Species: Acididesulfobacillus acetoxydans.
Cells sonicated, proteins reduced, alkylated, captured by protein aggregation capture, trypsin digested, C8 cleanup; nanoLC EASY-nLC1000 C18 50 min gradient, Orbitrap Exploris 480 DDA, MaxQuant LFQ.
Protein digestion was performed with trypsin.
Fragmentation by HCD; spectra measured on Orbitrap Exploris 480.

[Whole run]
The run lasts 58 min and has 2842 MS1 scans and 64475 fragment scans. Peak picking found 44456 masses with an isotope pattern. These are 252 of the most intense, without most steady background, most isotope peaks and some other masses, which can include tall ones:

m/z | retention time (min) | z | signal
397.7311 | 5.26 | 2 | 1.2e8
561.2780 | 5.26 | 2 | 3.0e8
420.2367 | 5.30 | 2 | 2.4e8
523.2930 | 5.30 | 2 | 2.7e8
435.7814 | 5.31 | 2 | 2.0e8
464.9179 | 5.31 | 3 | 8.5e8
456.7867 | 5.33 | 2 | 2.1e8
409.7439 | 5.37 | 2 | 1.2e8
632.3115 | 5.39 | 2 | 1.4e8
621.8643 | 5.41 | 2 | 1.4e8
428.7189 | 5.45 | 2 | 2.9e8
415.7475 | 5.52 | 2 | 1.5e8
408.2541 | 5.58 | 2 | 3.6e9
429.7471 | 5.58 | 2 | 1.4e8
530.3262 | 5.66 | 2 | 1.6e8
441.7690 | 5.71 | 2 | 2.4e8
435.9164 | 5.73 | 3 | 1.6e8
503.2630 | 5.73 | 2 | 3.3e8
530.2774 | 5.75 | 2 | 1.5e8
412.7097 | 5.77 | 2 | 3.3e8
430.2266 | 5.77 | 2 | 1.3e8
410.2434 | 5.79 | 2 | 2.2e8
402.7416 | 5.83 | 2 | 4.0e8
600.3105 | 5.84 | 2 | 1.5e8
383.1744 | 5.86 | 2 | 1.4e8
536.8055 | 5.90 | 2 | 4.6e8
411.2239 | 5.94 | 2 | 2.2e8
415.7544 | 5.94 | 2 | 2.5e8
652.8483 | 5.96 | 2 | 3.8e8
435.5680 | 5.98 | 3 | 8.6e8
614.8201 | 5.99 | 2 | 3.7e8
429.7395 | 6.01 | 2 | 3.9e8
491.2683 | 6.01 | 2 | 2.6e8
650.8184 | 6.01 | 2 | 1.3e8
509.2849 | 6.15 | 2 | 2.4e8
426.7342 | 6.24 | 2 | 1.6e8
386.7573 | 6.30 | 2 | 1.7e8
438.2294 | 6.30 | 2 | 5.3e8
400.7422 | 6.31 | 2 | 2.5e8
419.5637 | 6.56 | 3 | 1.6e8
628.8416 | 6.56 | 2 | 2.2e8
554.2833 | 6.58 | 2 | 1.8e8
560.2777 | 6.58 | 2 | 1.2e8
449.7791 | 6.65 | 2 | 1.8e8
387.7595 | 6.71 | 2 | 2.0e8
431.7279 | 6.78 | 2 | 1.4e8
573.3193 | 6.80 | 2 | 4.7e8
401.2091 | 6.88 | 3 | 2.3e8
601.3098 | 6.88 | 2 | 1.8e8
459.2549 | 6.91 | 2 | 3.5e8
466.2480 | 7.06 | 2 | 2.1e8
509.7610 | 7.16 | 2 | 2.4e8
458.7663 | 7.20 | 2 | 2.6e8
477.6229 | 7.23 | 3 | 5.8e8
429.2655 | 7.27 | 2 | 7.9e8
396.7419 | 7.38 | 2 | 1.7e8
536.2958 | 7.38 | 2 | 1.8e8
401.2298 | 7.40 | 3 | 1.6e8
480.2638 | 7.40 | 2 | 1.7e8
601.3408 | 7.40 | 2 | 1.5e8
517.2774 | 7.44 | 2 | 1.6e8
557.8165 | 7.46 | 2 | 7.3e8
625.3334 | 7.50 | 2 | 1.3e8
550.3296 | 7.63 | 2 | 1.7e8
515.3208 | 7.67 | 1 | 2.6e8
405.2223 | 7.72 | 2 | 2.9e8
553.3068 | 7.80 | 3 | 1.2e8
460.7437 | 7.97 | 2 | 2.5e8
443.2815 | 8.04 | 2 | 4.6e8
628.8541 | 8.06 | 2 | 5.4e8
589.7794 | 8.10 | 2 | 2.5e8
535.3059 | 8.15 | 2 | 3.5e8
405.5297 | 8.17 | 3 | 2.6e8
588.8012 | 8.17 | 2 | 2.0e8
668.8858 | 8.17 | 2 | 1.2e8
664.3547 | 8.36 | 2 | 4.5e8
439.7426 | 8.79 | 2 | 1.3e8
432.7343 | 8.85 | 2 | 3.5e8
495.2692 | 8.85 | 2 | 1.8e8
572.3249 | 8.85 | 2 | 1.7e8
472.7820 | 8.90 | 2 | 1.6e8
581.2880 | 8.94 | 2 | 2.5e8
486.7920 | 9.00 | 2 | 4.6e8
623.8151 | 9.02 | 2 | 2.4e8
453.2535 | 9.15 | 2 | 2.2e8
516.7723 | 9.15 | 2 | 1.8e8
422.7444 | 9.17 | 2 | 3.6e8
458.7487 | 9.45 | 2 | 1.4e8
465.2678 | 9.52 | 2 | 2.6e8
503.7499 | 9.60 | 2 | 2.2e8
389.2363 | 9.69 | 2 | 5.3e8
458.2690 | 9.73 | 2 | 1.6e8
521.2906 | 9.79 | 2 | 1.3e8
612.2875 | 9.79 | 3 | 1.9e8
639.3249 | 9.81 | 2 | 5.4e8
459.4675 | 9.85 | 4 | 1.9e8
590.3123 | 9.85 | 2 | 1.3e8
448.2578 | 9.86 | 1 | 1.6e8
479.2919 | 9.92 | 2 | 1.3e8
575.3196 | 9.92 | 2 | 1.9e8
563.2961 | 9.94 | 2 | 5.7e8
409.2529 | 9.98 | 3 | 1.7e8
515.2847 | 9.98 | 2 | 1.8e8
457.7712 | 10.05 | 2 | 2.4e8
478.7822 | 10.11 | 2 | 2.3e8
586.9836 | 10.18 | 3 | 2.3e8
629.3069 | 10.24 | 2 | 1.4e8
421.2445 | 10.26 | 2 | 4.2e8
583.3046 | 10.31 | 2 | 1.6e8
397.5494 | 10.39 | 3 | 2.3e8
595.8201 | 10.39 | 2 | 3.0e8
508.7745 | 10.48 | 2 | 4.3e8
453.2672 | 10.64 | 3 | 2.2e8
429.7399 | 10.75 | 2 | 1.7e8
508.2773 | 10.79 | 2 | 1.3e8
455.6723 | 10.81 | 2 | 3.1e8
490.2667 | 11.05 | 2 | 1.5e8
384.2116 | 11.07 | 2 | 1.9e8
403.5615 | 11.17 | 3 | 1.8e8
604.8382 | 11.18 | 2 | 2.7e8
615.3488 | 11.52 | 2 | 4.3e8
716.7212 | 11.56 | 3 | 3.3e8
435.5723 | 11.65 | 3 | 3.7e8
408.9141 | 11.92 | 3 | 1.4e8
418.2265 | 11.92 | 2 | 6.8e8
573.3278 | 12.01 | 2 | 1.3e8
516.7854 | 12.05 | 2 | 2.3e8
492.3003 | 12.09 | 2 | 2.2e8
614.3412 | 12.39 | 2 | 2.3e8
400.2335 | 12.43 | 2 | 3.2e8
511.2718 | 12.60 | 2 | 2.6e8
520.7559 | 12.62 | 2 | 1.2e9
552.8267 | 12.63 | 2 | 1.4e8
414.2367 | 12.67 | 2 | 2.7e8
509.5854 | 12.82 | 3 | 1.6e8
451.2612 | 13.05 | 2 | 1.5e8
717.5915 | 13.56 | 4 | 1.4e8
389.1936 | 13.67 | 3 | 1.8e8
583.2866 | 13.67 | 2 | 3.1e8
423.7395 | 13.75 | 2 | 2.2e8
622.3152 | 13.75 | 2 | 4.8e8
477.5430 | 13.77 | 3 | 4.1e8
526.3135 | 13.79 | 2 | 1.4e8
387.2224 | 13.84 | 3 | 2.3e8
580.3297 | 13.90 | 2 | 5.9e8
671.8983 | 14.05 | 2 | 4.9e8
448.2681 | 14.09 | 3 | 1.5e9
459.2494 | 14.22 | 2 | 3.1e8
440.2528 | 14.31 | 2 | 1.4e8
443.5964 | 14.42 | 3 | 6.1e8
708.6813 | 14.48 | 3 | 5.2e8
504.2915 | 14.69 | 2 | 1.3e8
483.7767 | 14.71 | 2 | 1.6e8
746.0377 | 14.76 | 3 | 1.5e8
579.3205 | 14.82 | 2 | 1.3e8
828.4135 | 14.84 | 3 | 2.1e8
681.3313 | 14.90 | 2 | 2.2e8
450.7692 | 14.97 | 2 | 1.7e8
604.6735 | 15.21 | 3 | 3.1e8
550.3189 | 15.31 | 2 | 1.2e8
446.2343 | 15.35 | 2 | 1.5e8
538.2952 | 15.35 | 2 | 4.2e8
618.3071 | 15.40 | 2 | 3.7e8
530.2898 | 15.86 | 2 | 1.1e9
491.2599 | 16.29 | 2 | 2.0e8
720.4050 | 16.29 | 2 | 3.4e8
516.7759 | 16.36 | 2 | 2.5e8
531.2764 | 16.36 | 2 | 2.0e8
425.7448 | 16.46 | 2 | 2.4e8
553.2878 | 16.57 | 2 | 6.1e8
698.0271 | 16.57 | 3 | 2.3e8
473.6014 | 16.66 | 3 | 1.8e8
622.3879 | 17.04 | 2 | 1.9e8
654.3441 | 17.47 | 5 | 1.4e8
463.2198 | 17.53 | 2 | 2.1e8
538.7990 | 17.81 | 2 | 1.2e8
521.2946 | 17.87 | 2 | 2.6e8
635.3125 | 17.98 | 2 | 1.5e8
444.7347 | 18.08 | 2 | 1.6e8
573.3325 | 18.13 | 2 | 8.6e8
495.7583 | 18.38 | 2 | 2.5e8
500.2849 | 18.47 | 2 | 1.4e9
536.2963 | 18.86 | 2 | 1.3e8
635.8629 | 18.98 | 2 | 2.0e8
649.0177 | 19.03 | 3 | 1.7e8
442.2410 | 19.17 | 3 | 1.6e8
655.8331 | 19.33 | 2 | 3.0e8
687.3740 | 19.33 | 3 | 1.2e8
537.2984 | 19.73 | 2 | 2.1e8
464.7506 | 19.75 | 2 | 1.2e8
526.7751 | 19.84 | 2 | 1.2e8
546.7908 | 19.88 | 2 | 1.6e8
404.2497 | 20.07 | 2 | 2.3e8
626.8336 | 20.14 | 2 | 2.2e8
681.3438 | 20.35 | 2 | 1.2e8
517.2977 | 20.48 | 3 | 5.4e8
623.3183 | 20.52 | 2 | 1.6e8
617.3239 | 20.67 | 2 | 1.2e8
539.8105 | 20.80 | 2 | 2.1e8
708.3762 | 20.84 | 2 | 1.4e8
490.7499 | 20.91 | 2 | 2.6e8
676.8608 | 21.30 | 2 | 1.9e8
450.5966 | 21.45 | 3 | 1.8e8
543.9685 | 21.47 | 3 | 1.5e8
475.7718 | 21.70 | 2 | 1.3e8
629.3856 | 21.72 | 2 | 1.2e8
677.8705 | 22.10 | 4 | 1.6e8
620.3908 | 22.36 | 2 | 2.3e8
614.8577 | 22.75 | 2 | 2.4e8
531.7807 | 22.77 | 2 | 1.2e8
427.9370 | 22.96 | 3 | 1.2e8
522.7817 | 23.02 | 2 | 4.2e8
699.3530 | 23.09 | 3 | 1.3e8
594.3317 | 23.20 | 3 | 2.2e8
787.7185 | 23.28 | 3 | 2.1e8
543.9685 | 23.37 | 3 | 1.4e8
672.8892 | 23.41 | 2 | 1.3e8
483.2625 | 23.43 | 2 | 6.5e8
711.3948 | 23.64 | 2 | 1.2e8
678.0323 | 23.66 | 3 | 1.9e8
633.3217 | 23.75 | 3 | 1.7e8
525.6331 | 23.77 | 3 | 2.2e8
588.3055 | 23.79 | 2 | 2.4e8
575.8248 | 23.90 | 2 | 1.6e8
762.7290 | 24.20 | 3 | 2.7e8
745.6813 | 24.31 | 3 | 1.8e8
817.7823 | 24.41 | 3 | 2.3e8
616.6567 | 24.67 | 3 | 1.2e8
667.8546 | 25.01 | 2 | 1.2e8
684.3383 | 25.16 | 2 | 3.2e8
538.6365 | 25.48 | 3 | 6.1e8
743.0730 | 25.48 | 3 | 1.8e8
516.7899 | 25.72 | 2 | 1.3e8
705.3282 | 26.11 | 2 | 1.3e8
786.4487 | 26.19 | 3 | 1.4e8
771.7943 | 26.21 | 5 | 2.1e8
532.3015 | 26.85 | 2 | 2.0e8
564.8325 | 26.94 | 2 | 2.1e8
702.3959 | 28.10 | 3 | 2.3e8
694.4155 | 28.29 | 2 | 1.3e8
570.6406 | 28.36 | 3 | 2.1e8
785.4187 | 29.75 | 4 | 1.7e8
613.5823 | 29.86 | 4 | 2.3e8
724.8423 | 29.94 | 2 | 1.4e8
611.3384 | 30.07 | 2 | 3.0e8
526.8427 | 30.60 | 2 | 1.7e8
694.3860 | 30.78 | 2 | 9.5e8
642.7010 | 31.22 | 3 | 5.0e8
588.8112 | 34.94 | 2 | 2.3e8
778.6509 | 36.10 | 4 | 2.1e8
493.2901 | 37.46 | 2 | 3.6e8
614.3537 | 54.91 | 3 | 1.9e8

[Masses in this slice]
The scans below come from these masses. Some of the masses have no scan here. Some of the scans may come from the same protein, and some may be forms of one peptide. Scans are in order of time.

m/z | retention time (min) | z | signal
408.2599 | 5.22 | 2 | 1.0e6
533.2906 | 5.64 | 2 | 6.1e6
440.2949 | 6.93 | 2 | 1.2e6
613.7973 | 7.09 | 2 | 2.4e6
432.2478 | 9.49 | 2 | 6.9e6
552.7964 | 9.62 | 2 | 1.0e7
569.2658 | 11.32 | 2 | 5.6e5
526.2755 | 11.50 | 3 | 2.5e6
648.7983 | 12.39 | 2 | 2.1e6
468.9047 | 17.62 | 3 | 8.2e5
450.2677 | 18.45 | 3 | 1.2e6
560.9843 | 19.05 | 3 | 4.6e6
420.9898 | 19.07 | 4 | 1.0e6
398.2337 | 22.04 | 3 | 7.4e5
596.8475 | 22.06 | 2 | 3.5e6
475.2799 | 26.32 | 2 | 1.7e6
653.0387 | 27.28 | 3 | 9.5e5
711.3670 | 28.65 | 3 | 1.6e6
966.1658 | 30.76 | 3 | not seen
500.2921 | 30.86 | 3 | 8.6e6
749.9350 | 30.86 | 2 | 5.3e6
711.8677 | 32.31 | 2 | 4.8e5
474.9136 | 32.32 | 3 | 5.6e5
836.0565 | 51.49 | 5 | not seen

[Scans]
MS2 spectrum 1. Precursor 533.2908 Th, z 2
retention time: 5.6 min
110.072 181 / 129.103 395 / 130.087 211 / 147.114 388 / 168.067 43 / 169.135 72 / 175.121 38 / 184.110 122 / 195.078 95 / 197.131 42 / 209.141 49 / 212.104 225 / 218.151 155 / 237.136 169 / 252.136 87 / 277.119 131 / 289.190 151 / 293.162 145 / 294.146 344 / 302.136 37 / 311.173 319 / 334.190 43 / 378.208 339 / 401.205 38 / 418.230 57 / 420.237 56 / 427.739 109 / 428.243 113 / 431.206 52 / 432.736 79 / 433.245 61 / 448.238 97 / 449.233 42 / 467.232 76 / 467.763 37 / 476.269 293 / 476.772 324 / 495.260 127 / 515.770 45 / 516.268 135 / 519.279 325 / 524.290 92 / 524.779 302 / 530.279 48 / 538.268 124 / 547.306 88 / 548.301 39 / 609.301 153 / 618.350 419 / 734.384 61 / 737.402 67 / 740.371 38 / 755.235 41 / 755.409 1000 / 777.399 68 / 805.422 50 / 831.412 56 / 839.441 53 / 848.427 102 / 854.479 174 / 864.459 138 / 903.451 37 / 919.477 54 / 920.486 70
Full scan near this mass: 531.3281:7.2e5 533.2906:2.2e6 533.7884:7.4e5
Plausible peptides: {"NPVHVTEAAK": "99%"}
From: Probable transaldolase (tal, A0A8S0X336)
Ions assigned: Imm-H = 110.072 | y1-H2O = 129.103 | y1-NH3 = 130.087 | y1 = 147.114 | internal-PV-CO = 169.135 | a2 = 184.110 | b2-NH3 = 195.078 | internal-PV = 197.131 | internal-VH-CO = 209.141 | b2 = 212.104 | y2 = 218.151 | internal-VH = 237.136 | y3 = 289.190 | b3-H2O = 293.162 | b3-NH3 = 294.146 | internal-TEA = 302.136 | b3 = 311.173 | internal-PVH = 334.190 | y7++ = 378.208 | y4-NH3 = 401.205 | y4 = 418.230 | a4 = 420.237 | y8++ = 427.739 | y8++ M+1 = 428.243 | b4-NH3 = 431.206 | b4 = 448.238 | y9++ = 476.269 | y9++ M+1 = 476.772 | y5 = 519.279 | prec-H2O++ = 524.290 | prec-NH3++ = 524.779 | b5-NH3 = 530.279 | b5 = 547.306 | y6 = 618.350 | y7-H2O = 737.402 | y7 = 755.409 | b7 = 777.399 | b8-NH3 = 831.412 | b8 = 848.427 | y8 = 854.479 | b9 = 919.477

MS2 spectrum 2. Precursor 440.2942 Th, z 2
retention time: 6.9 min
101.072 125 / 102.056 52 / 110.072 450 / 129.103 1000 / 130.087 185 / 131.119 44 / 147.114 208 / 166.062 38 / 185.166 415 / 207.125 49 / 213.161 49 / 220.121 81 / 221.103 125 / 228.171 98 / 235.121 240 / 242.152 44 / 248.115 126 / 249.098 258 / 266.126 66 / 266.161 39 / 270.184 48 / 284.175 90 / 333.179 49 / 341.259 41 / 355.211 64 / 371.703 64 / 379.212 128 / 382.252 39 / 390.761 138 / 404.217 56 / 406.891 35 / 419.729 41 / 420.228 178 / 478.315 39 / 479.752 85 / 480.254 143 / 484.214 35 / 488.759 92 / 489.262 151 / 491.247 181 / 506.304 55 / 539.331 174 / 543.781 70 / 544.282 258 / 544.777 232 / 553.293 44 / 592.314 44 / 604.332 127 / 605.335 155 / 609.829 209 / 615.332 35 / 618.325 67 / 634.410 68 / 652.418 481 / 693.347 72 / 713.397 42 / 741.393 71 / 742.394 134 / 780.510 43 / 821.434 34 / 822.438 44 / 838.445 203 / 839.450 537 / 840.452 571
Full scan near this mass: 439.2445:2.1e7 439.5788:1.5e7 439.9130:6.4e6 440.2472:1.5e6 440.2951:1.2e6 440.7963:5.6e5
Plausible peptides: {"VKLALAHK": "99%"}
From: Uroporphyrinogen decarboxylase (DEACI_1350, A0A8S0WFG3)
Ions assigned: Imm-H = 110.072 | y1-H2O = 129.103 | y1-NH3 = 130.087 | y1 = 147.114 | b2 = 228.171 | y2-H2O = 266.161 | y2 = 284.175 | b3 = 341.259 | y3 = 355.211 | y7-NH3++ = 382.252 | y7++ = 390.761 | y5 = 539.331 | y6 = 652.418 | y7 = 780.510
Probable co-eluting peptide: VLQHPHISAGEK [z=3] - b2 = 213.161 | y3 = 333.179 | y4 = 404.217 | y5 = 491.247 | y6 = 604.332 | y7 = 741.393 | y8 = 838.445

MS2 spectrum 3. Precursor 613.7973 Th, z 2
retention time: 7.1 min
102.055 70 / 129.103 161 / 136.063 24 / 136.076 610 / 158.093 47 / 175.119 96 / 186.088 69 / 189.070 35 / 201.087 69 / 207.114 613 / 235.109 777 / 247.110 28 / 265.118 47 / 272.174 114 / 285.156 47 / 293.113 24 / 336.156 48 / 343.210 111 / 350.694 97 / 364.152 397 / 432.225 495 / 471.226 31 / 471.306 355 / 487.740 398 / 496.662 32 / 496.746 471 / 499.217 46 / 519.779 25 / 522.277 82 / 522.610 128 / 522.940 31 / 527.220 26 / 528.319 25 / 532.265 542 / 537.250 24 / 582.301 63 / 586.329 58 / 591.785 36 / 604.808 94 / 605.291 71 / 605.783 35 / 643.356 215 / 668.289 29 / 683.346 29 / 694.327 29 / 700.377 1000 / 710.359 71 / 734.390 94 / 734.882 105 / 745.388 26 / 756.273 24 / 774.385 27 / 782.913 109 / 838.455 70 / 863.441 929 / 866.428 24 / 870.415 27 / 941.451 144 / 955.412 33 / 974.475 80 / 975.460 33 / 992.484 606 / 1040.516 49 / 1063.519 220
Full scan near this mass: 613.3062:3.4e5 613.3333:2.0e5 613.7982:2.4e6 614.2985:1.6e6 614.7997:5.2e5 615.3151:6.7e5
Plausible peptides: {"YAEYGGDKAPR": "99%"}
From: Fumarate reductase/succinate dehydrogenase flavoprotein domain protein (DEACI_3800, A0A8S0Y4W5)
Ions assigned: Imm-E = 102.055 | Imm-Y = 136.076 | y1-NH3 = 158.093 | y1 = 175.119 | internal-AE = 201.087 | a2 = 207.114 | b2 = 235.109 | internal-EY-CO = 265.118 | y2 = 272.174 | y5-NH3++ = 285.156 | internal-EY = 293.113 | a3 = 336.156 | y3 = 343.210 | y7++ = 350.694 | b3 = 364.152 | y8++ = 432.225 | y4 = 471.306 | y9-H2O++ = 487.740 | y9++ = 496.746 | a4 = 499.217 | b4 = 527.220 | y10++ = 532.265 | y5 = 586.329 | y6 = 643.356 | y7-NH3 = 683.346 | y7 = 700.377 | y8 = 863.441 | b9 = 955.412 | y9-H2O = 974.475 | y9-NH3 = 975.460 | y9 = 992.484 | y10 = 1063.519

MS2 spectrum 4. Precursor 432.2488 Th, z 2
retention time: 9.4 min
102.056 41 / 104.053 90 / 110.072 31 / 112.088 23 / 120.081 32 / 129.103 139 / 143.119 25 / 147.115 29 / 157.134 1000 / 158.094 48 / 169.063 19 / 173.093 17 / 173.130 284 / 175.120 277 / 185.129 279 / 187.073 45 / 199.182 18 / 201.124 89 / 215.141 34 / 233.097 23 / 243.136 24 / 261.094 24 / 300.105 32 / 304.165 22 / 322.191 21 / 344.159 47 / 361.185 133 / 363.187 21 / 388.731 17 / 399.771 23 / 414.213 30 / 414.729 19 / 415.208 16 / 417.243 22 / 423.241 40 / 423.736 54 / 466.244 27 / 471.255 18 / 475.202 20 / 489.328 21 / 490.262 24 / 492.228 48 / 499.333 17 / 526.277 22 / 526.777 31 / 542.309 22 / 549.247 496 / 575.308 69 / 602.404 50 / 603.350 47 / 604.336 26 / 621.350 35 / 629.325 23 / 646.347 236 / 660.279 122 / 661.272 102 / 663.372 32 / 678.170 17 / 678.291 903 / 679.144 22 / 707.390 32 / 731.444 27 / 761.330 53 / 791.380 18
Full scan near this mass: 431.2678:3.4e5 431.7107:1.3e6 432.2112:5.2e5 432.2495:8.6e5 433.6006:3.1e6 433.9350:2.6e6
Plausible peptides: {"SLANRFR": "80%"}
From: IstB-like ATP binding protein (DEACI_2525, A0A8S0Y3A3), if the peptide is right
Ions assigned: Imm-R-NH3 = 112.088 | Imm-F = 120.081 | y1-NH3 = 158.094 | a2 = 173.130 | y1 = 175.120 | b2 = 201.124 | y2 = 322.191 | y6++ = 388.731 | prec-H2O++ = 423.241 | prec-NH3++ = 423.736 | b5 = 542.309 | y4-NH3 = 575.308 | y5-NH3 = 646.347 | y5 = 663.372
Probable co-eluting peptide: AIEGMGER [z=2] - b2 = 185.129 | y2 = 304.165 | y3 = 361.185 | y4 = 492.228 | y5 = 549.247 | y6 = 678.291 | y7 = 791.380

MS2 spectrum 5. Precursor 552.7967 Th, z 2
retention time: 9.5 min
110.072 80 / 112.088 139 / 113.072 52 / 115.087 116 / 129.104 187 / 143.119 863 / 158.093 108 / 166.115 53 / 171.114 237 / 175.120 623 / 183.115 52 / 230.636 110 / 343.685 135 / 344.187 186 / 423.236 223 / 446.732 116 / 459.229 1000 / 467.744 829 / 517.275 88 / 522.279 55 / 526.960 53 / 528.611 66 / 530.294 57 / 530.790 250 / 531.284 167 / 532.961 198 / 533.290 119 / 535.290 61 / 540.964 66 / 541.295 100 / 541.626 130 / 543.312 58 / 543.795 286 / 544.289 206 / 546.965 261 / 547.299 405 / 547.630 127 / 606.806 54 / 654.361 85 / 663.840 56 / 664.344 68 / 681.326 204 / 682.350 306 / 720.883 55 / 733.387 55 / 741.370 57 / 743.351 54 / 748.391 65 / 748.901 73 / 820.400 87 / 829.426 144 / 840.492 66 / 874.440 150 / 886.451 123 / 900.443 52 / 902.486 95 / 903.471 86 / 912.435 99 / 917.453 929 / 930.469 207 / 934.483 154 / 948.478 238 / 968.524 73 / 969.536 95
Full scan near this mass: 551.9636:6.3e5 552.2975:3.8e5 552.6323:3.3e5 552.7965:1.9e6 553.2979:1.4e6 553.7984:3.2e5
Plausible peptides: {"AVPREEFTR": "99%"}
From: Uncharacterized protein (DEACI_4019, A0A8S0XD71)
Ions assigned: Imm-R-NH3 = 112.088 | a2 = 143.119 | y1-NH3 = 158.093 | b2 = 171.114 | y1 = 175.120 | y3 = 423.236 | y7-NH3++ = 459.229 | y7++ = 467.744 | y8++ = 517.275 | prec-H2O++ = 543.795 | prec-NH3++ = 544.289 | a6 = 654.361 | b6-H2O = 664.344 | y5 = 681.326 | b6 = 682.350 | y6-NH3 = 820.400 | b7 = 829.426 | y7-NH3 = 917.453 | b8 = 930.469 | y7 = 934.483

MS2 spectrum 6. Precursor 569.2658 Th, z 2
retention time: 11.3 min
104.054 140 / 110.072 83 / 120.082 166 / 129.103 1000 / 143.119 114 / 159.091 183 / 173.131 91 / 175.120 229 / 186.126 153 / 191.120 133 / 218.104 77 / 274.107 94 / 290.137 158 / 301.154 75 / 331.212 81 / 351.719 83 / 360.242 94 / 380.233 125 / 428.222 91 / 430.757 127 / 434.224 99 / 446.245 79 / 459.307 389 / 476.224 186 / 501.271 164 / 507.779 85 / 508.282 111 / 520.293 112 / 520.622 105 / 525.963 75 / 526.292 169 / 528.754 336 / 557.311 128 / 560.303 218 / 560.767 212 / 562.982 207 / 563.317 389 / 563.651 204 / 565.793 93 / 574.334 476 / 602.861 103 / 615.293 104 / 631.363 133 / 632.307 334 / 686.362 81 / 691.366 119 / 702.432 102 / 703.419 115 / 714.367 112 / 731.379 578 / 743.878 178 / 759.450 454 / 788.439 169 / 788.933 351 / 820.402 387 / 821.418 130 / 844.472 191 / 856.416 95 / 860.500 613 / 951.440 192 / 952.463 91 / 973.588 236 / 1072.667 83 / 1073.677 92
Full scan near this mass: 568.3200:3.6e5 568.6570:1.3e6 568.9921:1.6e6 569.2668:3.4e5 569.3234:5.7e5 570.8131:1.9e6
Plausible peptides: {"WMEEKMQR": "90%"}
From: Fumarate reductase/succinate dehydrogenase flavoprotein domain protein (DEACI_3800, A0A8S0Y4W5)
Ions assigned: Imm-M = 104.054 | Imm-W = 159.091 | y1 = 175.120 | a2 = 290.137 | y3 = 434.224 | y7++ = 476.224 | y5 = 691.366 | y6 = 820.402 | y7 = 951.440
Probable co-eluting peptide: KGDTVMVITGKDVGRK [z=3] - b2 = 186.126 | b3 = 301.154 | y4 = 459.307 | b5 = 501.271 | y5 = 574.334 | b6 = 632.307 | y6 = 702.432 | b7 = 731.379 | y7 = 759.450 | y8 = 860.500 | y9 = 973.588

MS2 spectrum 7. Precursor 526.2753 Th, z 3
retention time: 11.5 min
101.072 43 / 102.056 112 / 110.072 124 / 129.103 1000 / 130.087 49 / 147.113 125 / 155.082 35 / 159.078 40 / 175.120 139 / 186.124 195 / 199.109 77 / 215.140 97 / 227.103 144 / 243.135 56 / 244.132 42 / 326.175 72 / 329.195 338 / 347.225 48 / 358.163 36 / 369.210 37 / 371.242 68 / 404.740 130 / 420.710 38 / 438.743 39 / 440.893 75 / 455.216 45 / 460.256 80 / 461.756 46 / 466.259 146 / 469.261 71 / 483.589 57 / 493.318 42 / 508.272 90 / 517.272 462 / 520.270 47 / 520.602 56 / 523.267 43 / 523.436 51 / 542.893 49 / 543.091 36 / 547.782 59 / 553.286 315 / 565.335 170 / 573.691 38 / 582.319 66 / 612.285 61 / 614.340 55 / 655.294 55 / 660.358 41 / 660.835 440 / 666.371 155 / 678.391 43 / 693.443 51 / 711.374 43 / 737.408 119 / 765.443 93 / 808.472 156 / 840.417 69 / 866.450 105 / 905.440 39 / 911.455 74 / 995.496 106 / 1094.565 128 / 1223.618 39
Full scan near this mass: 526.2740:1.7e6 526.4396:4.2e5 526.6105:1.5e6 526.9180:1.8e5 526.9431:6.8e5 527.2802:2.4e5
Plausible peptides: {"AGKPEVEEALSHPGR": "99%"}
From: Transposase, IS4-like (DEACI_1422, A0A8S0W7H6)
Ions assigned: a2 = 101.072 | Imm-E = 102.056 | Imm-H = 110.072 | y1 = 175.120 | internal-PEV = 326.175 | y3 = 329.195 | internal-EVE = 358.163 | y7++ = 369.210 | b8++ = 420.710 | y12+++ = 440.893 | internal-PEVE = 455.216 | y4 = 466.259 | y13+++ = 483.589 | prec-H2O+++ = 520.270 | prec-NH3+++ = 520.602 | y10++ = 547.782 | y5 = 553.286 | b6 = 582.319 | internal-PEVEEA = 655.294 | y12++ = 660.835 | y6 = 666.371 | b7 = 711.374 | y7 = 737.408 | b8 = 840.417 | y8 = 866.450 | b9 = 911.455 | y9 = 995.496 | y10 = 1094.565 | y11 = 1223.618

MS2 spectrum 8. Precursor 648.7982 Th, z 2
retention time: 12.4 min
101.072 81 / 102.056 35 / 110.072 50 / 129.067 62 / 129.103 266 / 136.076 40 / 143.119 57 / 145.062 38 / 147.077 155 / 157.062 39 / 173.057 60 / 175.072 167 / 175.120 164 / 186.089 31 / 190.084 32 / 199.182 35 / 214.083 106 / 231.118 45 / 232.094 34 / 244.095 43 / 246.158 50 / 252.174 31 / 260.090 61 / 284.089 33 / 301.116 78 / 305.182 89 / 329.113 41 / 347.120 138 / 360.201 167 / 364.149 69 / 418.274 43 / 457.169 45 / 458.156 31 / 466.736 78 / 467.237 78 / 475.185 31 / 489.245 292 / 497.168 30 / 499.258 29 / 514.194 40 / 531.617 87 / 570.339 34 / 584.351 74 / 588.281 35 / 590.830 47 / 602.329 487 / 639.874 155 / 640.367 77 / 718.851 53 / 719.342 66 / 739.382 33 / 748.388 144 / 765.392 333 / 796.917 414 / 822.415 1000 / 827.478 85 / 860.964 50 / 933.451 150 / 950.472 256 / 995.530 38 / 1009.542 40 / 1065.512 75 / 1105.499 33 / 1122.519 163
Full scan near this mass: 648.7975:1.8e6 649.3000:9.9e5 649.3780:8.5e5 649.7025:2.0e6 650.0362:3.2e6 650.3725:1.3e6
Plausible peptides: {"SSGDQGYLENAR": "99%"}
From: IstB-like ATP binding protein (DEACI_2525, A0A8S0Y3A3)
Ions assigned: Imm-Q = 101.072 | Imm-E = 102.056 | Imm-Y = 136.076 | internal-SG = 145.062 | a2 = 147.077 | b2-H2O = 157.062 | internal-GD = 173.057 | b2 = 175.072 | y1 = 175.120 | internal-QG = 186.089 | b3-H2O = 214.083 | b3 = 232.094 | internal-DQ = 244.095 | y2 = 246.158 | internal-SGD = 260.090 | internal-GDQ = 301.116 | b4-H2O = 329.113 | b4 = 347.120 | y3 = 360.201 | b5-H2O = 457.169 | b5-NH3 = 458.156 | y8-H2O++ = 466.736 | y8-H2O++ M+1 = 467.237 | b5 = 475.185 | y4 = 489.245 | b6-H2O = 514.194 | y5 = 602.329 | y6 = 765.392 | y7 = 822.415 | y8-NH3 = 933.451 | y8 = 950.472 | y9 = 1065.512 | y10-NH3 = 1105.499 | y10 = 1122.519

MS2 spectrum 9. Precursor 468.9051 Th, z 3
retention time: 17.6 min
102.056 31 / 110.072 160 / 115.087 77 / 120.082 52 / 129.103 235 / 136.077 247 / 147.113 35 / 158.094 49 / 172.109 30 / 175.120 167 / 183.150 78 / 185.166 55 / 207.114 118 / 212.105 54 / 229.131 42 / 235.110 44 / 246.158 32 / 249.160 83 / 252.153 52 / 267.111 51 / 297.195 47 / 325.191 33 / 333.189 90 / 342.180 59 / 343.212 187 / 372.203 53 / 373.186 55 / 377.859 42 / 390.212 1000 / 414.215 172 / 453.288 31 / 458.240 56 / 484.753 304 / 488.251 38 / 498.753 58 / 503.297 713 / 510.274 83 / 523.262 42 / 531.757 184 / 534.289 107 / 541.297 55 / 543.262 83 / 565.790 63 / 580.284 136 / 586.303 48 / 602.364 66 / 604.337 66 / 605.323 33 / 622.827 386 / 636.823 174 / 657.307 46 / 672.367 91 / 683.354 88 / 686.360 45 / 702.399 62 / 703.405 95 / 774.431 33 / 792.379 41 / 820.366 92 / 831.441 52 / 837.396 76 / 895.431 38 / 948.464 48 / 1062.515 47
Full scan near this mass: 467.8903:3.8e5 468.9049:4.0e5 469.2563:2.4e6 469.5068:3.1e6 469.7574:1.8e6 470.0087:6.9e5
Plausible peptides: {"AYKFPDPQDPAR": "99%"}
From: Uroporphyrinogen decarboxylase (DEACI_1350, A0A8S0WFG3)
Ions assigned: Imm-F = 120.082 | Imm-Y = 136.077 | y1-NH3 = 158.094 | y3++ = 172.109 | y1 = 175.120 | a2 = 207.114 | y2-NH3 = 229.131 | b2 = 235.110 | y2 = 246.158 | y6++ = 342.180 | y3 = 343.212 | y4 = 458.240 | internal-KFPD = 488.251 | b4 = 510.274 | b9++ = 531.757 | b10++ = 580.284 | y5 = 586.303 | y6 = 683.354 | y8 = 895.431
Probable co-eluting peptide: YLHEGGYKGGPIVIGSAR [z=4] - y3 = 333.189 | y4 = 390.212 | b3 = 414.215 | y5 = 503.297 | b4 = 543.262 | y6 = 602.364 | b6 = 657.307 | b7 = 820.366 | b8 = 948.464 | b10 = 1062.515

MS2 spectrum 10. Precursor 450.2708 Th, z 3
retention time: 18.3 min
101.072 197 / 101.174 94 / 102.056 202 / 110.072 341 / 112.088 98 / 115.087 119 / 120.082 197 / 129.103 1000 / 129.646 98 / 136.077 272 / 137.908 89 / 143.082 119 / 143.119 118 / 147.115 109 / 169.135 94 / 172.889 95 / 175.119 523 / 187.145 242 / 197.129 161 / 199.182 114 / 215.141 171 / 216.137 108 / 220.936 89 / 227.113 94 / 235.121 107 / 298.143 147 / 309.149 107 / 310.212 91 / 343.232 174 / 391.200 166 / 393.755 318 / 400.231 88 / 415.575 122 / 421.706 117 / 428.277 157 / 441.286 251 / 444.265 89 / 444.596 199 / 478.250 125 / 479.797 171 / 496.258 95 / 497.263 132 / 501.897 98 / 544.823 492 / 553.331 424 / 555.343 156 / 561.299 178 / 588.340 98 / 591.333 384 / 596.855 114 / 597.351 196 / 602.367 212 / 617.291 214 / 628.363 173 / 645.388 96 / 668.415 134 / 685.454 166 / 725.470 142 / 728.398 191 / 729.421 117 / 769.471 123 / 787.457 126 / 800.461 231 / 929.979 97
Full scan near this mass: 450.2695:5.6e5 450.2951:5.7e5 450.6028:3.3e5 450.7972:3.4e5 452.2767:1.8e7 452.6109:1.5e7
Plausible peptides: {"SRFSILGSAVRR": "98%"}
From: DsrC-like domain protein (DEACI_4132, A0A8S0WAB5)
Ions assigned: Imm-R-NH3 = 112.088 | Imm-F = 120.082 | y1 = 175.119 | b2-NH3 = 227.113 | prec-H2O+++ = 444.265 | prec-NH3+++ = 444.596 | b4 = 478.250 | y9++ = 479.797 | y10-NH3++ = 544.823 | y10++ = 553.331 | b5 = 591.333 | y6-NH3 = 628.363 | y6 = 645.388

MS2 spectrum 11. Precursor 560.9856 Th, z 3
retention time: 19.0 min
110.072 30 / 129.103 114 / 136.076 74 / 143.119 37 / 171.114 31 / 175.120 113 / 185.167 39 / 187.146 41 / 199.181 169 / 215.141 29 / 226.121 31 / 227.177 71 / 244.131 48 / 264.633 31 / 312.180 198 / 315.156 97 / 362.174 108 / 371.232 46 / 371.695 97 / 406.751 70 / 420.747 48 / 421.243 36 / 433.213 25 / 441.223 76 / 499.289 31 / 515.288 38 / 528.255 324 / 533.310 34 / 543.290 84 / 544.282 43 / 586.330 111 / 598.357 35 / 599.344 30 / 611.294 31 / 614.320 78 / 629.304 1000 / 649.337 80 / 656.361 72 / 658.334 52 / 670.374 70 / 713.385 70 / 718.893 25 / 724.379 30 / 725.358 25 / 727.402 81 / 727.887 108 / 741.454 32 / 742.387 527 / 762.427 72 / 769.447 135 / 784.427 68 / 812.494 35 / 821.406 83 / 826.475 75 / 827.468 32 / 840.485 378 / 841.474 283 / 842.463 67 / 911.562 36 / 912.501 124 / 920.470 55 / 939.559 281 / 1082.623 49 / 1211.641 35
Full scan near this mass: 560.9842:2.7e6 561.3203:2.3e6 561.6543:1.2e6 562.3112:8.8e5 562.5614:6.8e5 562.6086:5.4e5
Plausible peptides: {"ILDKEGIAVITSEHR": "99%"}
From: DsrC-like domain protein (DEACI_4132, A0A8S0WAB5)
Ions assigned: Imm-H = 110.072 | internal-GI-CO = 143.119 | internal-GI = 171.114 | y1 = 175.120 | internal-IT-CO = 187.146 | a2 = 199.181 | internal-IT = 215.141 | b2 = 227.177 | internal-DK = 244.131 | y4++ = 264.633 | y2 = 312.180 | y5++ = 315.156 | y6++ = 371.695 | b8++ = 420.747 | y3 = 441.223 | y4 = 528.255 | b5 = 599.344 | y5-H2O = 611.294 | y5 = 629.304 | b6 = 656.361 | y12++ = 670.374 | y6-H2O = 724.379 | y6-NH3 = 725.358 | y13++ = 727.887 | a7 = 741.454 | y6 = 742.387 | b7 = 769.447 | y14++ = 784.427 | a8 = 812.494 | b8 = 840.485 | a9 = 911.562 | y8 = 912.501 | b9 = 939.559 | y11 = 1211.641

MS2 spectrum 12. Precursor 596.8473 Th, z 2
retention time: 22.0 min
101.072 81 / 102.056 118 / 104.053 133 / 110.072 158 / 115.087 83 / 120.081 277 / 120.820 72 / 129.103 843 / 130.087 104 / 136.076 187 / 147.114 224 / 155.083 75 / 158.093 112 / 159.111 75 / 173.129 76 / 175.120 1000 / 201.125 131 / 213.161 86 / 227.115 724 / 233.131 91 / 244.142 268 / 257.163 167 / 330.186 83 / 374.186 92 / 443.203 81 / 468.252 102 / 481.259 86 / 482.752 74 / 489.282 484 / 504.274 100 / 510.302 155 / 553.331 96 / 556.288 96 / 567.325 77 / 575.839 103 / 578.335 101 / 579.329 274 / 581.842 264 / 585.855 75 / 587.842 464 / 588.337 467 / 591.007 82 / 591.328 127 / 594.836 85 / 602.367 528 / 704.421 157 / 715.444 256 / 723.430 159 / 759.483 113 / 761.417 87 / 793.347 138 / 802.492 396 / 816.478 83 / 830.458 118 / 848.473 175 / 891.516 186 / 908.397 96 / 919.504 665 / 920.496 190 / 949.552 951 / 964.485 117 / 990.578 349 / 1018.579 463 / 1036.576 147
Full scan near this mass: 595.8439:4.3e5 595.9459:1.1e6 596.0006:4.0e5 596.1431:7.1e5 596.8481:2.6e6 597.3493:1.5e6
Compared with scan 10, the neutral mass is about 156.11 Da lighter. The peaks in common include that scan's b5 and y1. Shifted by that mass: that scan's y6 to 489.282 (y5 here).
Plausible peptides: {"SRFSILGSAVR": "99%"}
From: DsrC-like domain protein (DEACI_4132, A0A8S0WAB5)
Ions assigned: Imm-F = 120.081 | y1-NH3 = 158.093 | internal-SI-CO = 173.129 | y1 = 175.120 | internal-SI = 201.125 | b2-NH3 = 227.115 | b2 = 244.142 | y2-NH3 = 257.163 | b3-NH3 = 374.186 | y5 = 489.282 | y10++ = 553.331 | prec-H2O++ = 587.842 | prec-NH3++ = 588.337 | b5 = 591.328 | y6 = 602.367 | b6 = 704.421 | y7 = 715.444 | y8 = 802.492 | b8-H2O = 830.458 | b8 = 848.473 | a9 = 891.516 | b9 = 919.504 | y9 = 949.552 | a10 = 990.578 | b10 = 1018.579

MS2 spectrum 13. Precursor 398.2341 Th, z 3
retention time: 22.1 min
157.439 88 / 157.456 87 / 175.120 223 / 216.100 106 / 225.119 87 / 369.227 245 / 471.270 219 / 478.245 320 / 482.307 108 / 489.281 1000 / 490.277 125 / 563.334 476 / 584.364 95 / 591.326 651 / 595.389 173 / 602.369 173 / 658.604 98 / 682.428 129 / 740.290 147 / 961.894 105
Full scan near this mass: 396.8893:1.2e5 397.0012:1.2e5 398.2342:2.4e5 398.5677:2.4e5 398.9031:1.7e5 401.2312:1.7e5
The same neutral mass as scan 12, in a different charge state and at about the same time. Shared peaks include that scan's b5, y1, y5 and y6.
Plausible peptides: {"SRFSILGSAVR": "90%"}
From: DsrC-like domain protein (DEACI_4132, A0A8S0WAB5)
Ions assigned: y1 = 175.120 | internal-GSA = 216.100 | y5-H2O = 471.270 | b4 = 478.245 | y5 = 489.281 | a5 = 563.334 | b5 = 591.326 | y6 = 602.369

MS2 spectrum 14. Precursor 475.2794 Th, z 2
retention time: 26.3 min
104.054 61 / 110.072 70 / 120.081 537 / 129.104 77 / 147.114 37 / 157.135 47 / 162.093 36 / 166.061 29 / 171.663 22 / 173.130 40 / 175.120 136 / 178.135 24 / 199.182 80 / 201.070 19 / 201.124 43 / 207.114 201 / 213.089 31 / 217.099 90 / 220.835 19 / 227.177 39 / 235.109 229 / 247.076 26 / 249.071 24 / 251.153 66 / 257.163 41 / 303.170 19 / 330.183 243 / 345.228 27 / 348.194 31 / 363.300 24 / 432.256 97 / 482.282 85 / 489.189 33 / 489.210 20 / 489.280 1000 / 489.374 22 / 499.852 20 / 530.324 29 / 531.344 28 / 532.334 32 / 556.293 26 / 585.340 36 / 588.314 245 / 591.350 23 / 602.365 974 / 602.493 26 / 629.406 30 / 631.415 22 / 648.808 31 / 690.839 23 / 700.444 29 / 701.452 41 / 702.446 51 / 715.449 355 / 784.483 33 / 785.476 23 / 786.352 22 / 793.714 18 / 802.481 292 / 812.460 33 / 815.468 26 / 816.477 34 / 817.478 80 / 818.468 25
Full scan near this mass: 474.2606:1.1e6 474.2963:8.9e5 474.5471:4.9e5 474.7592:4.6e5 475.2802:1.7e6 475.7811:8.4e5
Compared with scan 12, the neutral mass is about 243.14 Da lighter. The peaks in common include that scan's y1, y5, y6, y7 and y8. Moved by the same mass: scan 12's b5 to 348.194 (b3 here).
Plausible peptides: {"FSILGSAVR": "99%"}
From: DsrC-like domain protein (DEACI_4132, A0A8S0WAB5)
Ions assigned: Imm-F = 120.081 | internal-SI-CO = 173.130 | y1 = 175.120 | internal-IL-CO = 199.182 | internal-SI = 201.124 | a2 = 207.114 | b2-H2O = 217.099 | internal-IL = 227.177 | b2 = 235.109 | y2-NH3 = 257.163 | b3-H2O = 330.183 | y3 = 345.228 | b3 = 348.194 | y4 = 432.256 | y5 = 489.280 | y6-NH3 = 585.340 | y6 = 602.365 | y7 = 715.449 | y8 = 802.481

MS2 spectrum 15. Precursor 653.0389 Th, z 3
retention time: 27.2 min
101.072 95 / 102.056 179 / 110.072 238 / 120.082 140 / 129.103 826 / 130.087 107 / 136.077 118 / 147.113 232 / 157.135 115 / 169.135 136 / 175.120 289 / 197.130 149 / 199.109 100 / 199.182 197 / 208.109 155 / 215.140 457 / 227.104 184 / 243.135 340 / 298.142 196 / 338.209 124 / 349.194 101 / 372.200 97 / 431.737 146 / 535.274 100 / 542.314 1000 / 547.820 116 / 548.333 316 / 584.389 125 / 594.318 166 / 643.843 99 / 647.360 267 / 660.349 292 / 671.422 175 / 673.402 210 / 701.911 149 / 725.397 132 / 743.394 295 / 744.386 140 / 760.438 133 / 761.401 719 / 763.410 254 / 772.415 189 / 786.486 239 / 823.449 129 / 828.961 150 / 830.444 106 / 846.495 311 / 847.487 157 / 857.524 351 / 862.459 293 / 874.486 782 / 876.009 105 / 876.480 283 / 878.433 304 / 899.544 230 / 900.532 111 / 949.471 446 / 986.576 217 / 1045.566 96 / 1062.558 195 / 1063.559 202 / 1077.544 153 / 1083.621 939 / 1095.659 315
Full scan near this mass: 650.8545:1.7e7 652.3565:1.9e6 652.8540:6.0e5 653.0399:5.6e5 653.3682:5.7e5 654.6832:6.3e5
Plausible peptides: {"RFVAGETLPEALEQIKR": "99%"}
From: proline dehydrogenase (DEACI_1913, A0A8S0W7X8)
Ions assigned: Imm-Q = 101.072 | Imm-E = 102.056 | Imm-F = 120.082 | y1 = 175.120 | internal-PEA = 298.142 | b7-H2O++ = 372.200 | y9++ = 542.314 | prec-NH3+++ = 647.360 | b6 = 660.349 | y5 = 673.402 | b7-H2O = 743.394 | b7 = 761.401 | y6 = 786.486 | y7 = 857.524 | b8 = 874.486 | y8 = 986.576 | y9 = 1083.621
Probable co-eluting peptide: ELIADSVEVMAK [z=2] - y1 = 147.113 | b2 = 243.135 | y3 = 349.194 | y7 = 763.410 | y8 = 878.433 | y9 = 949.471 | y10 = 1062.558

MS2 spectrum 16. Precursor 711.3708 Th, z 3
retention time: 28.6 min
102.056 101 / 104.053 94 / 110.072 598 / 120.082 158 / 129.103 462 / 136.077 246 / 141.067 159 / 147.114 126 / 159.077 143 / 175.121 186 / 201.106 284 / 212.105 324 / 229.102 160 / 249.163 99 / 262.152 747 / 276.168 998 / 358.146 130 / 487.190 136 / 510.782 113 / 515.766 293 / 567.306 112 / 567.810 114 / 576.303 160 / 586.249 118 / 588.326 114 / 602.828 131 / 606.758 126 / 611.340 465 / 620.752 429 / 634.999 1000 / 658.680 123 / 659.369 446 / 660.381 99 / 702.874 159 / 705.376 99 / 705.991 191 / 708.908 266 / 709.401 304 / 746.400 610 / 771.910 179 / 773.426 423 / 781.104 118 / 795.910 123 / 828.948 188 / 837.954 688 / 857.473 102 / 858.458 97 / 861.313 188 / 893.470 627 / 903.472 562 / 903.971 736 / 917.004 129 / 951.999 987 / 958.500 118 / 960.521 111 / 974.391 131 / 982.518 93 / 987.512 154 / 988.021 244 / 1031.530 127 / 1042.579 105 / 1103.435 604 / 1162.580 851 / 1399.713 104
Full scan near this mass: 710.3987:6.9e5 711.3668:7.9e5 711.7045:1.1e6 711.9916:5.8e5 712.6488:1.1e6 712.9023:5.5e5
Plausible peptides: {"ASAPMEEVLAGRGPIYVDTR": "99%"}
From: Fumarate reductase/succinate dehydrogenase flavoprotein domain protein (DEACI_3800, A0A8S0Y4W5)
Ions assigned: Imm-E = 102.056 | Imm-M = 104.053 | Imm-Y = 136.077 | b2-H2O = 141.067 | b2 = 159.077 | y1 = 175.121 | b3-H2O = 212.105 | y2 = 276.168 | internal-PME = 358.146 | internal-PMEE = 487.190 | y10++ = 567.306 | y10++ M+1 = 567.810 | y11++ = 602.828 | y17+++ = 634.999 | y18+++ = 658.680 | y12++ = 659.369 | prec-H2O+++ = 705.376 | y13++ = 708.908 | y14++ = 773.426 | y15-H2O++ = 828.948 | y15++ = 837.954 | y16++ = 903.472 | y16++ M+1 = 903.971 | y17++ = 951.999 | y18++ = 987.512 | y18++ M+1 = 988.021

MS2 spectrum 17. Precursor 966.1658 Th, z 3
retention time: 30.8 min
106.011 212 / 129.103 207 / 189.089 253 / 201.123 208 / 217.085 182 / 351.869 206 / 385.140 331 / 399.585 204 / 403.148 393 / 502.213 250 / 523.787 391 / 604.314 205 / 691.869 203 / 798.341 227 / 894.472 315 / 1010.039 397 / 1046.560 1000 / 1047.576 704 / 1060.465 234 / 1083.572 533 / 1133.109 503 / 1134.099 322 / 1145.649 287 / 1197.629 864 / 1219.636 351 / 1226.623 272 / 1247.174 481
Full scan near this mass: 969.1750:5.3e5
Plausible peptides: {"DTGEVEVFTRPYDQIVPGDRYKPTL as its M+1 isotope": "90%"}
From: Fumarate reductase/succinate dehydrogenase flavoprotein domain protein (DEACI_3800, A0A8S0Y4W5)
Ions assigned: a2 = 189.089 | b2 = 217.085 | b4-H2O = 385.140 | b4 = 403.148 | b5 = 502.213 | y9++ = 523.787 | y17++ = 1010.039 | y9 = 1046.560 | y18++ = 1083.572 | y19++ = 1133.109 | y10 = 1145.649 | y20++ = 1197.629 | y21++ = 1247.174

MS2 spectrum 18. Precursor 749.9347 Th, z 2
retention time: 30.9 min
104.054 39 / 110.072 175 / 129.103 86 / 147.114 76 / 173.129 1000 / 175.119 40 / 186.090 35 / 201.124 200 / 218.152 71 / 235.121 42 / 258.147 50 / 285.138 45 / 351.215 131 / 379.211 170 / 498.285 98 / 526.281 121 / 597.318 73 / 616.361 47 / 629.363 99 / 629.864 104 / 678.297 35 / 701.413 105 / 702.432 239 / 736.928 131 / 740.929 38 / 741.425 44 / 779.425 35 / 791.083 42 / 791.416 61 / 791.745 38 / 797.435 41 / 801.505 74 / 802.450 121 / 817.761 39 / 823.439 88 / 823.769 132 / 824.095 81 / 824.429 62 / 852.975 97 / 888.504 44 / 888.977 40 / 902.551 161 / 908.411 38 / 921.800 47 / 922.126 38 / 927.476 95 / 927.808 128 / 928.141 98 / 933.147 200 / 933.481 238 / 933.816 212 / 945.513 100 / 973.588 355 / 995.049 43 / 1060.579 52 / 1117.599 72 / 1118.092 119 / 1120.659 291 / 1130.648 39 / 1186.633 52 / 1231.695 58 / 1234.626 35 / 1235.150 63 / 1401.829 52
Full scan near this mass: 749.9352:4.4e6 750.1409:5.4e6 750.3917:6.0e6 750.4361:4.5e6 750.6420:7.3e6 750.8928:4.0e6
Plausible peptides: {"LGAHFATVPFAVLR": "99%"}
From: Probable transaldolase (tal, A0A8S0X336)
Ions assigned: Imm-H = 110.072 | y1 = 175.119 | a4 = 351.215 | b4 = 379.211 | a5 = 498.285 | b5 = 526.281 | b6 = 597.318 | y11++ = 629.363 | y11++ M+1 = 629.864 | y6 = 702.432 | prec-H2O++ = 740.929 | prec-NH3++ = 741.425 | b8-H2O = 779.425 | b8 = 797.435 | y7 = 801.505 | y8 = 902.551 | y9 = 973.588 | y10 = 1120.659

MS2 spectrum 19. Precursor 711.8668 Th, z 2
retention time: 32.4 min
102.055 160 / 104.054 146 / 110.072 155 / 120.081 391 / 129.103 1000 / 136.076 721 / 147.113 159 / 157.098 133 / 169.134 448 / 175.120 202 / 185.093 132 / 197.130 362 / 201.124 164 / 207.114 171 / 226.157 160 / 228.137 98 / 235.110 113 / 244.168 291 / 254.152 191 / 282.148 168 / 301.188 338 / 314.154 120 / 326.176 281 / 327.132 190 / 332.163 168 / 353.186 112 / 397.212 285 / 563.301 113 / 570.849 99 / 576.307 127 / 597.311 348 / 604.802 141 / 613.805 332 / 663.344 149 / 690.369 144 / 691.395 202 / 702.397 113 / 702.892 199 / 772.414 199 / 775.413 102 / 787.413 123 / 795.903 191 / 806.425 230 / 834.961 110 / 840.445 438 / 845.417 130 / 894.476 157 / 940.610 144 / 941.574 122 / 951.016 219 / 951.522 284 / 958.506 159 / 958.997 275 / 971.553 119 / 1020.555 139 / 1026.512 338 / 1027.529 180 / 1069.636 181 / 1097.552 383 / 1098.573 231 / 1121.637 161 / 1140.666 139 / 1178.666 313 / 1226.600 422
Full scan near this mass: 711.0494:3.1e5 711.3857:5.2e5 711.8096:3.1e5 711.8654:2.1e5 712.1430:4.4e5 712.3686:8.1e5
Plausible peptides: {"PVEAWKDFQFR": "99%"}
From: Flagellar Assembly Protein A N-terminal region domain-containing protein (DEACI_0234, A0A8S0WHV0)
Ions assigned: Imm-E = 102.055 | Imm-F = 120.081 | a2 = 169.134 | y1 = 175.120 | b2 = 197.130 | b3 = 326.176 | b4 = 397.212 | y4 = 597.311 | y9-H2O++ = 604.802 | y9++ = 613.805 | y10++ = 663.344 | y6 = 840.445 | y7 = 1026.512 | y8 = 1097.552 | y9 = 1226.600

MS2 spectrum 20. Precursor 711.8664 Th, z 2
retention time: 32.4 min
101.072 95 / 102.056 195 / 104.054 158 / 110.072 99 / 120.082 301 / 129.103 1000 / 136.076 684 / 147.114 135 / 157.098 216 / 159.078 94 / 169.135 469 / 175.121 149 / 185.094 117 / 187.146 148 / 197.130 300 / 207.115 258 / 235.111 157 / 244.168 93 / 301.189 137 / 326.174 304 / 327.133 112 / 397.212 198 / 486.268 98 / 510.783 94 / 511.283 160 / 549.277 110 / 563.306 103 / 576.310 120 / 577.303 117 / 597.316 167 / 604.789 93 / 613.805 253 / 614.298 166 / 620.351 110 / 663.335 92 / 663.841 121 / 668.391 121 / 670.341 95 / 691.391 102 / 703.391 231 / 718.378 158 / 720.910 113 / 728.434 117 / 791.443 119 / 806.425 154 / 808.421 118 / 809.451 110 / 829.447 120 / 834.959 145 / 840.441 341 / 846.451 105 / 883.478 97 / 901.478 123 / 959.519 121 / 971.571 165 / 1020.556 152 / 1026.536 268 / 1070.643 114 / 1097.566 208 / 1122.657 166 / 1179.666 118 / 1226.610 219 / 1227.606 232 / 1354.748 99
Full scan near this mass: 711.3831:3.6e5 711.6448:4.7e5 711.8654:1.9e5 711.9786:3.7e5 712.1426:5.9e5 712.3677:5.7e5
Same precursor as scan 19 and at about the same time. Recurring here: that scan's b4, y1, y4, y6, y8, y9, y9++ and y10++.
Plausible peptides: {"PVEAWKDFQFR": "99%"}
From: Flagellar Assembly Protein A N-terminal region domain-containing protein (DEACI_0234, A0A8S0WHV0)
Ions assigned: Imm-Q = 101.072 | Imm-E = 102.056 | Imm-F = 120.082 | a2 = 169.135 | y1 = 175.121 | b2 = 197.130 | b3 = 326.174 | b4 = 397.212 | y8++ = 549.277 | y4 = 597.316 | y9-H2O++ = 604.789 | y9++ = 613.805 | y10++ = 663.335 | y10++ M+1 = 663.841 | b7-H2O = 808.421 | y6 = 840.441 | y7 = 1026.536 | y8 = 1097.566 | y9 = 1226.610 | y9 M+1 = 1227.606

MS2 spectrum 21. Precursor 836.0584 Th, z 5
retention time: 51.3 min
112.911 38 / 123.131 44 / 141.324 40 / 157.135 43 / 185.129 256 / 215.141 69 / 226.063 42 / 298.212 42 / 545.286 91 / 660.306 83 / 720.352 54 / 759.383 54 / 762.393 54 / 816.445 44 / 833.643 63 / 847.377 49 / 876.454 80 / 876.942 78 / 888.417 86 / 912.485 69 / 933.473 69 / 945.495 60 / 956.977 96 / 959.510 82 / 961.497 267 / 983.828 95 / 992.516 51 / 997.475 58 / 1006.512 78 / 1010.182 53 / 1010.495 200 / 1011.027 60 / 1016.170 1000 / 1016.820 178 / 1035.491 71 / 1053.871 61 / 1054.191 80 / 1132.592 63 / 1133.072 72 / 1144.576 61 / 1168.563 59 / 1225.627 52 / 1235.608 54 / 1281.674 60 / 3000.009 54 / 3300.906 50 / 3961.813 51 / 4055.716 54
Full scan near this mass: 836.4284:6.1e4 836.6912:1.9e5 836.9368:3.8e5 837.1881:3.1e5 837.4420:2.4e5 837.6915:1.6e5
Plausible peptides: {"LALAHK(ac)EADRVPIDNGGIVSGMHEAAYVKLTQFLGVDAK": "60%"}
From: Uroporphyrinogen decarboxylase (DEACI_1350, A0A8S0WFG3), if the peptide is right
Ions assigned: a2 = 157.135 | b2 = 185.129 | b3 = 298.212 | y17++ = 945.495 | y9-NH3 = 961.497 | y18++ = 1011.027 | y21++ = 1132.592
Probable co-eluting peptide: IAIPSNGELLDAHFGRAQAFTVFEVDGNQAR [z=4] - y6 = 660.306 | y8 = 888.417 | y9 = 1035.491 | y11 = 1235.608

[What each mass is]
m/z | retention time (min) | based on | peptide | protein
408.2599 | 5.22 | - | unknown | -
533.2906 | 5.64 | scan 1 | NPVHVTEAAK | tal
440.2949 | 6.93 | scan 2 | VKLALAHK | Uroporphyrinogen decarboxylase (A0A8S0WFG3)
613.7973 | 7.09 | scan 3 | YAEYGGDKAPR | Fumarate reductase/succinate dehydrogenase flavoprotein domain protein (A0A8S0Y4W5)
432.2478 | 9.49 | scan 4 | SLANRFR (uncertain) | IstB-like ATP binding protein (A0A8S0Y3A3), if the peptide is right
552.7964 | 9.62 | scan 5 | AVPREEFTR | Uncharacterized protein (A0A8S0XD71)
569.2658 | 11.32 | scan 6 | WMEEKMQR | Fumarate reductase/succinate dehydrogenase flavoprotein domain protein (A0A8S0Y4W5)
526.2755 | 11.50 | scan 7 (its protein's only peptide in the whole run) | AGKPEVEEALSHPGR | Transposase, IS4-like (A0A8S0W7H6) (rests on one peptide)
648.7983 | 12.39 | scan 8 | SSGDQGYLENAR | IstB-like ATP binding protein (A0A8S0Y3A3)
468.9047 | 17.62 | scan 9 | AYKFPDPQDPAR | Uroporphyrinogen decarboxylase (A0A8S0WFG3)
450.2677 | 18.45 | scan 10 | SRFSILGSAVRR | DsrC-like domain protein (A0A8S0WAB5)
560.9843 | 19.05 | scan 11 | ILDKEGIAVITSEHR | DsrC-like domain protein (A0A8S0WAB5)
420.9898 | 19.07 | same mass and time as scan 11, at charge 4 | ILDKEGIAVITSEHR | DsrC-like domain protein (A0A8S0WAB5)
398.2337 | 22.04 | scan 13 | SRFSILGSAVR | DsrC-like domain protein (A0A8S0WAB5)
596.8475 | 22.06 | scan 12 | SRFSILGSAVR | DsrC-like domain protein (A0A8S0WAB5)
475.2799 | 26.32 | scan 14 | FSILGSAVR | DsrC-like domain protein (A0A8S0WAB5)
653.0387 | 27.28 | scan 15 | RFVAGETLPEALEQIKR | proline dehydrogenase (A0A8S0W7X8)
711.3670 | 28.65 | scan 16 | ASAPMEEVLAGRGPIYVDTR | Fumarate reductase/succinate dehydrogenase flavoprotein domain protein (A0A8S0Y4W5)
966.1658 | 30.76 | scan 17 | DTGEVEVFTRPYDQIVPGDRYKPTL as its M+1 isotope | Fumarate reductase/succinate dehydrogenase flavoprotein domain protein (A0A8S0Y4W5)
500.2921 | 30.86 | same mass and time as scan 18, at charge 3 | LGAHFATVPFAVLR | tal
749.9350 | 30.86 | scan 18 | LGAHFATVPFAVLR | tal
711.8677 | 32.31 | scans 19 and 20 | PVEAWKDFQFR | Flagellar Assembly Protein A N-terminal region domain-containing protein (A0A8S0WHV0)
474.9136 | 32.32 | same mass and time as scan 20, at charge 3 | PVEAWKDFQFR | Flagellar Assembly Protein A N-terminal region domain-containing protein (A0A8S0WHV0)
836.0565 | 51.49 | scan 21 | LALAHK(ac)EADRVPIDNGGIVSGMHEAAYVKLTQFLGVDAK (uncertain) | Uroporphyrinogen decarboxylase (A0A8S0WFG3), if the peptide is right

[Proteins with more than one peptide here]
- Scans 1 and 18: 2 peptides of Probable transaldolase (tal, A0A8S0X336). These scans cover residues 167-190 of its 215 residues.
- Scans 2 and 9: 2 peptides of Uroporphyrinogen decarboxylase (DEACI_1350, A0A8S0WFG3). These scans cover residues 7-14 and 125-136 of its 375 residues. Scan 21 may belong here too.
- Scans 3, 6, 16 and 17: 4 peptides of Fumarate reductase/succinate dehydrogenase flavoprotein domain protein (DEACI_3800, A0A8S0Y4W5). These scans cover residues 282-292, 296-315, 452-459 and 559-583 of its 583 residues.
- Scans 10, 11, 12, 13 and 14: 4 peptides of DsrC-like domain protein (DEACI_4132, A0A8S0WAB5). These scans cover residues 2-13 and 36-50 of its 115 residues.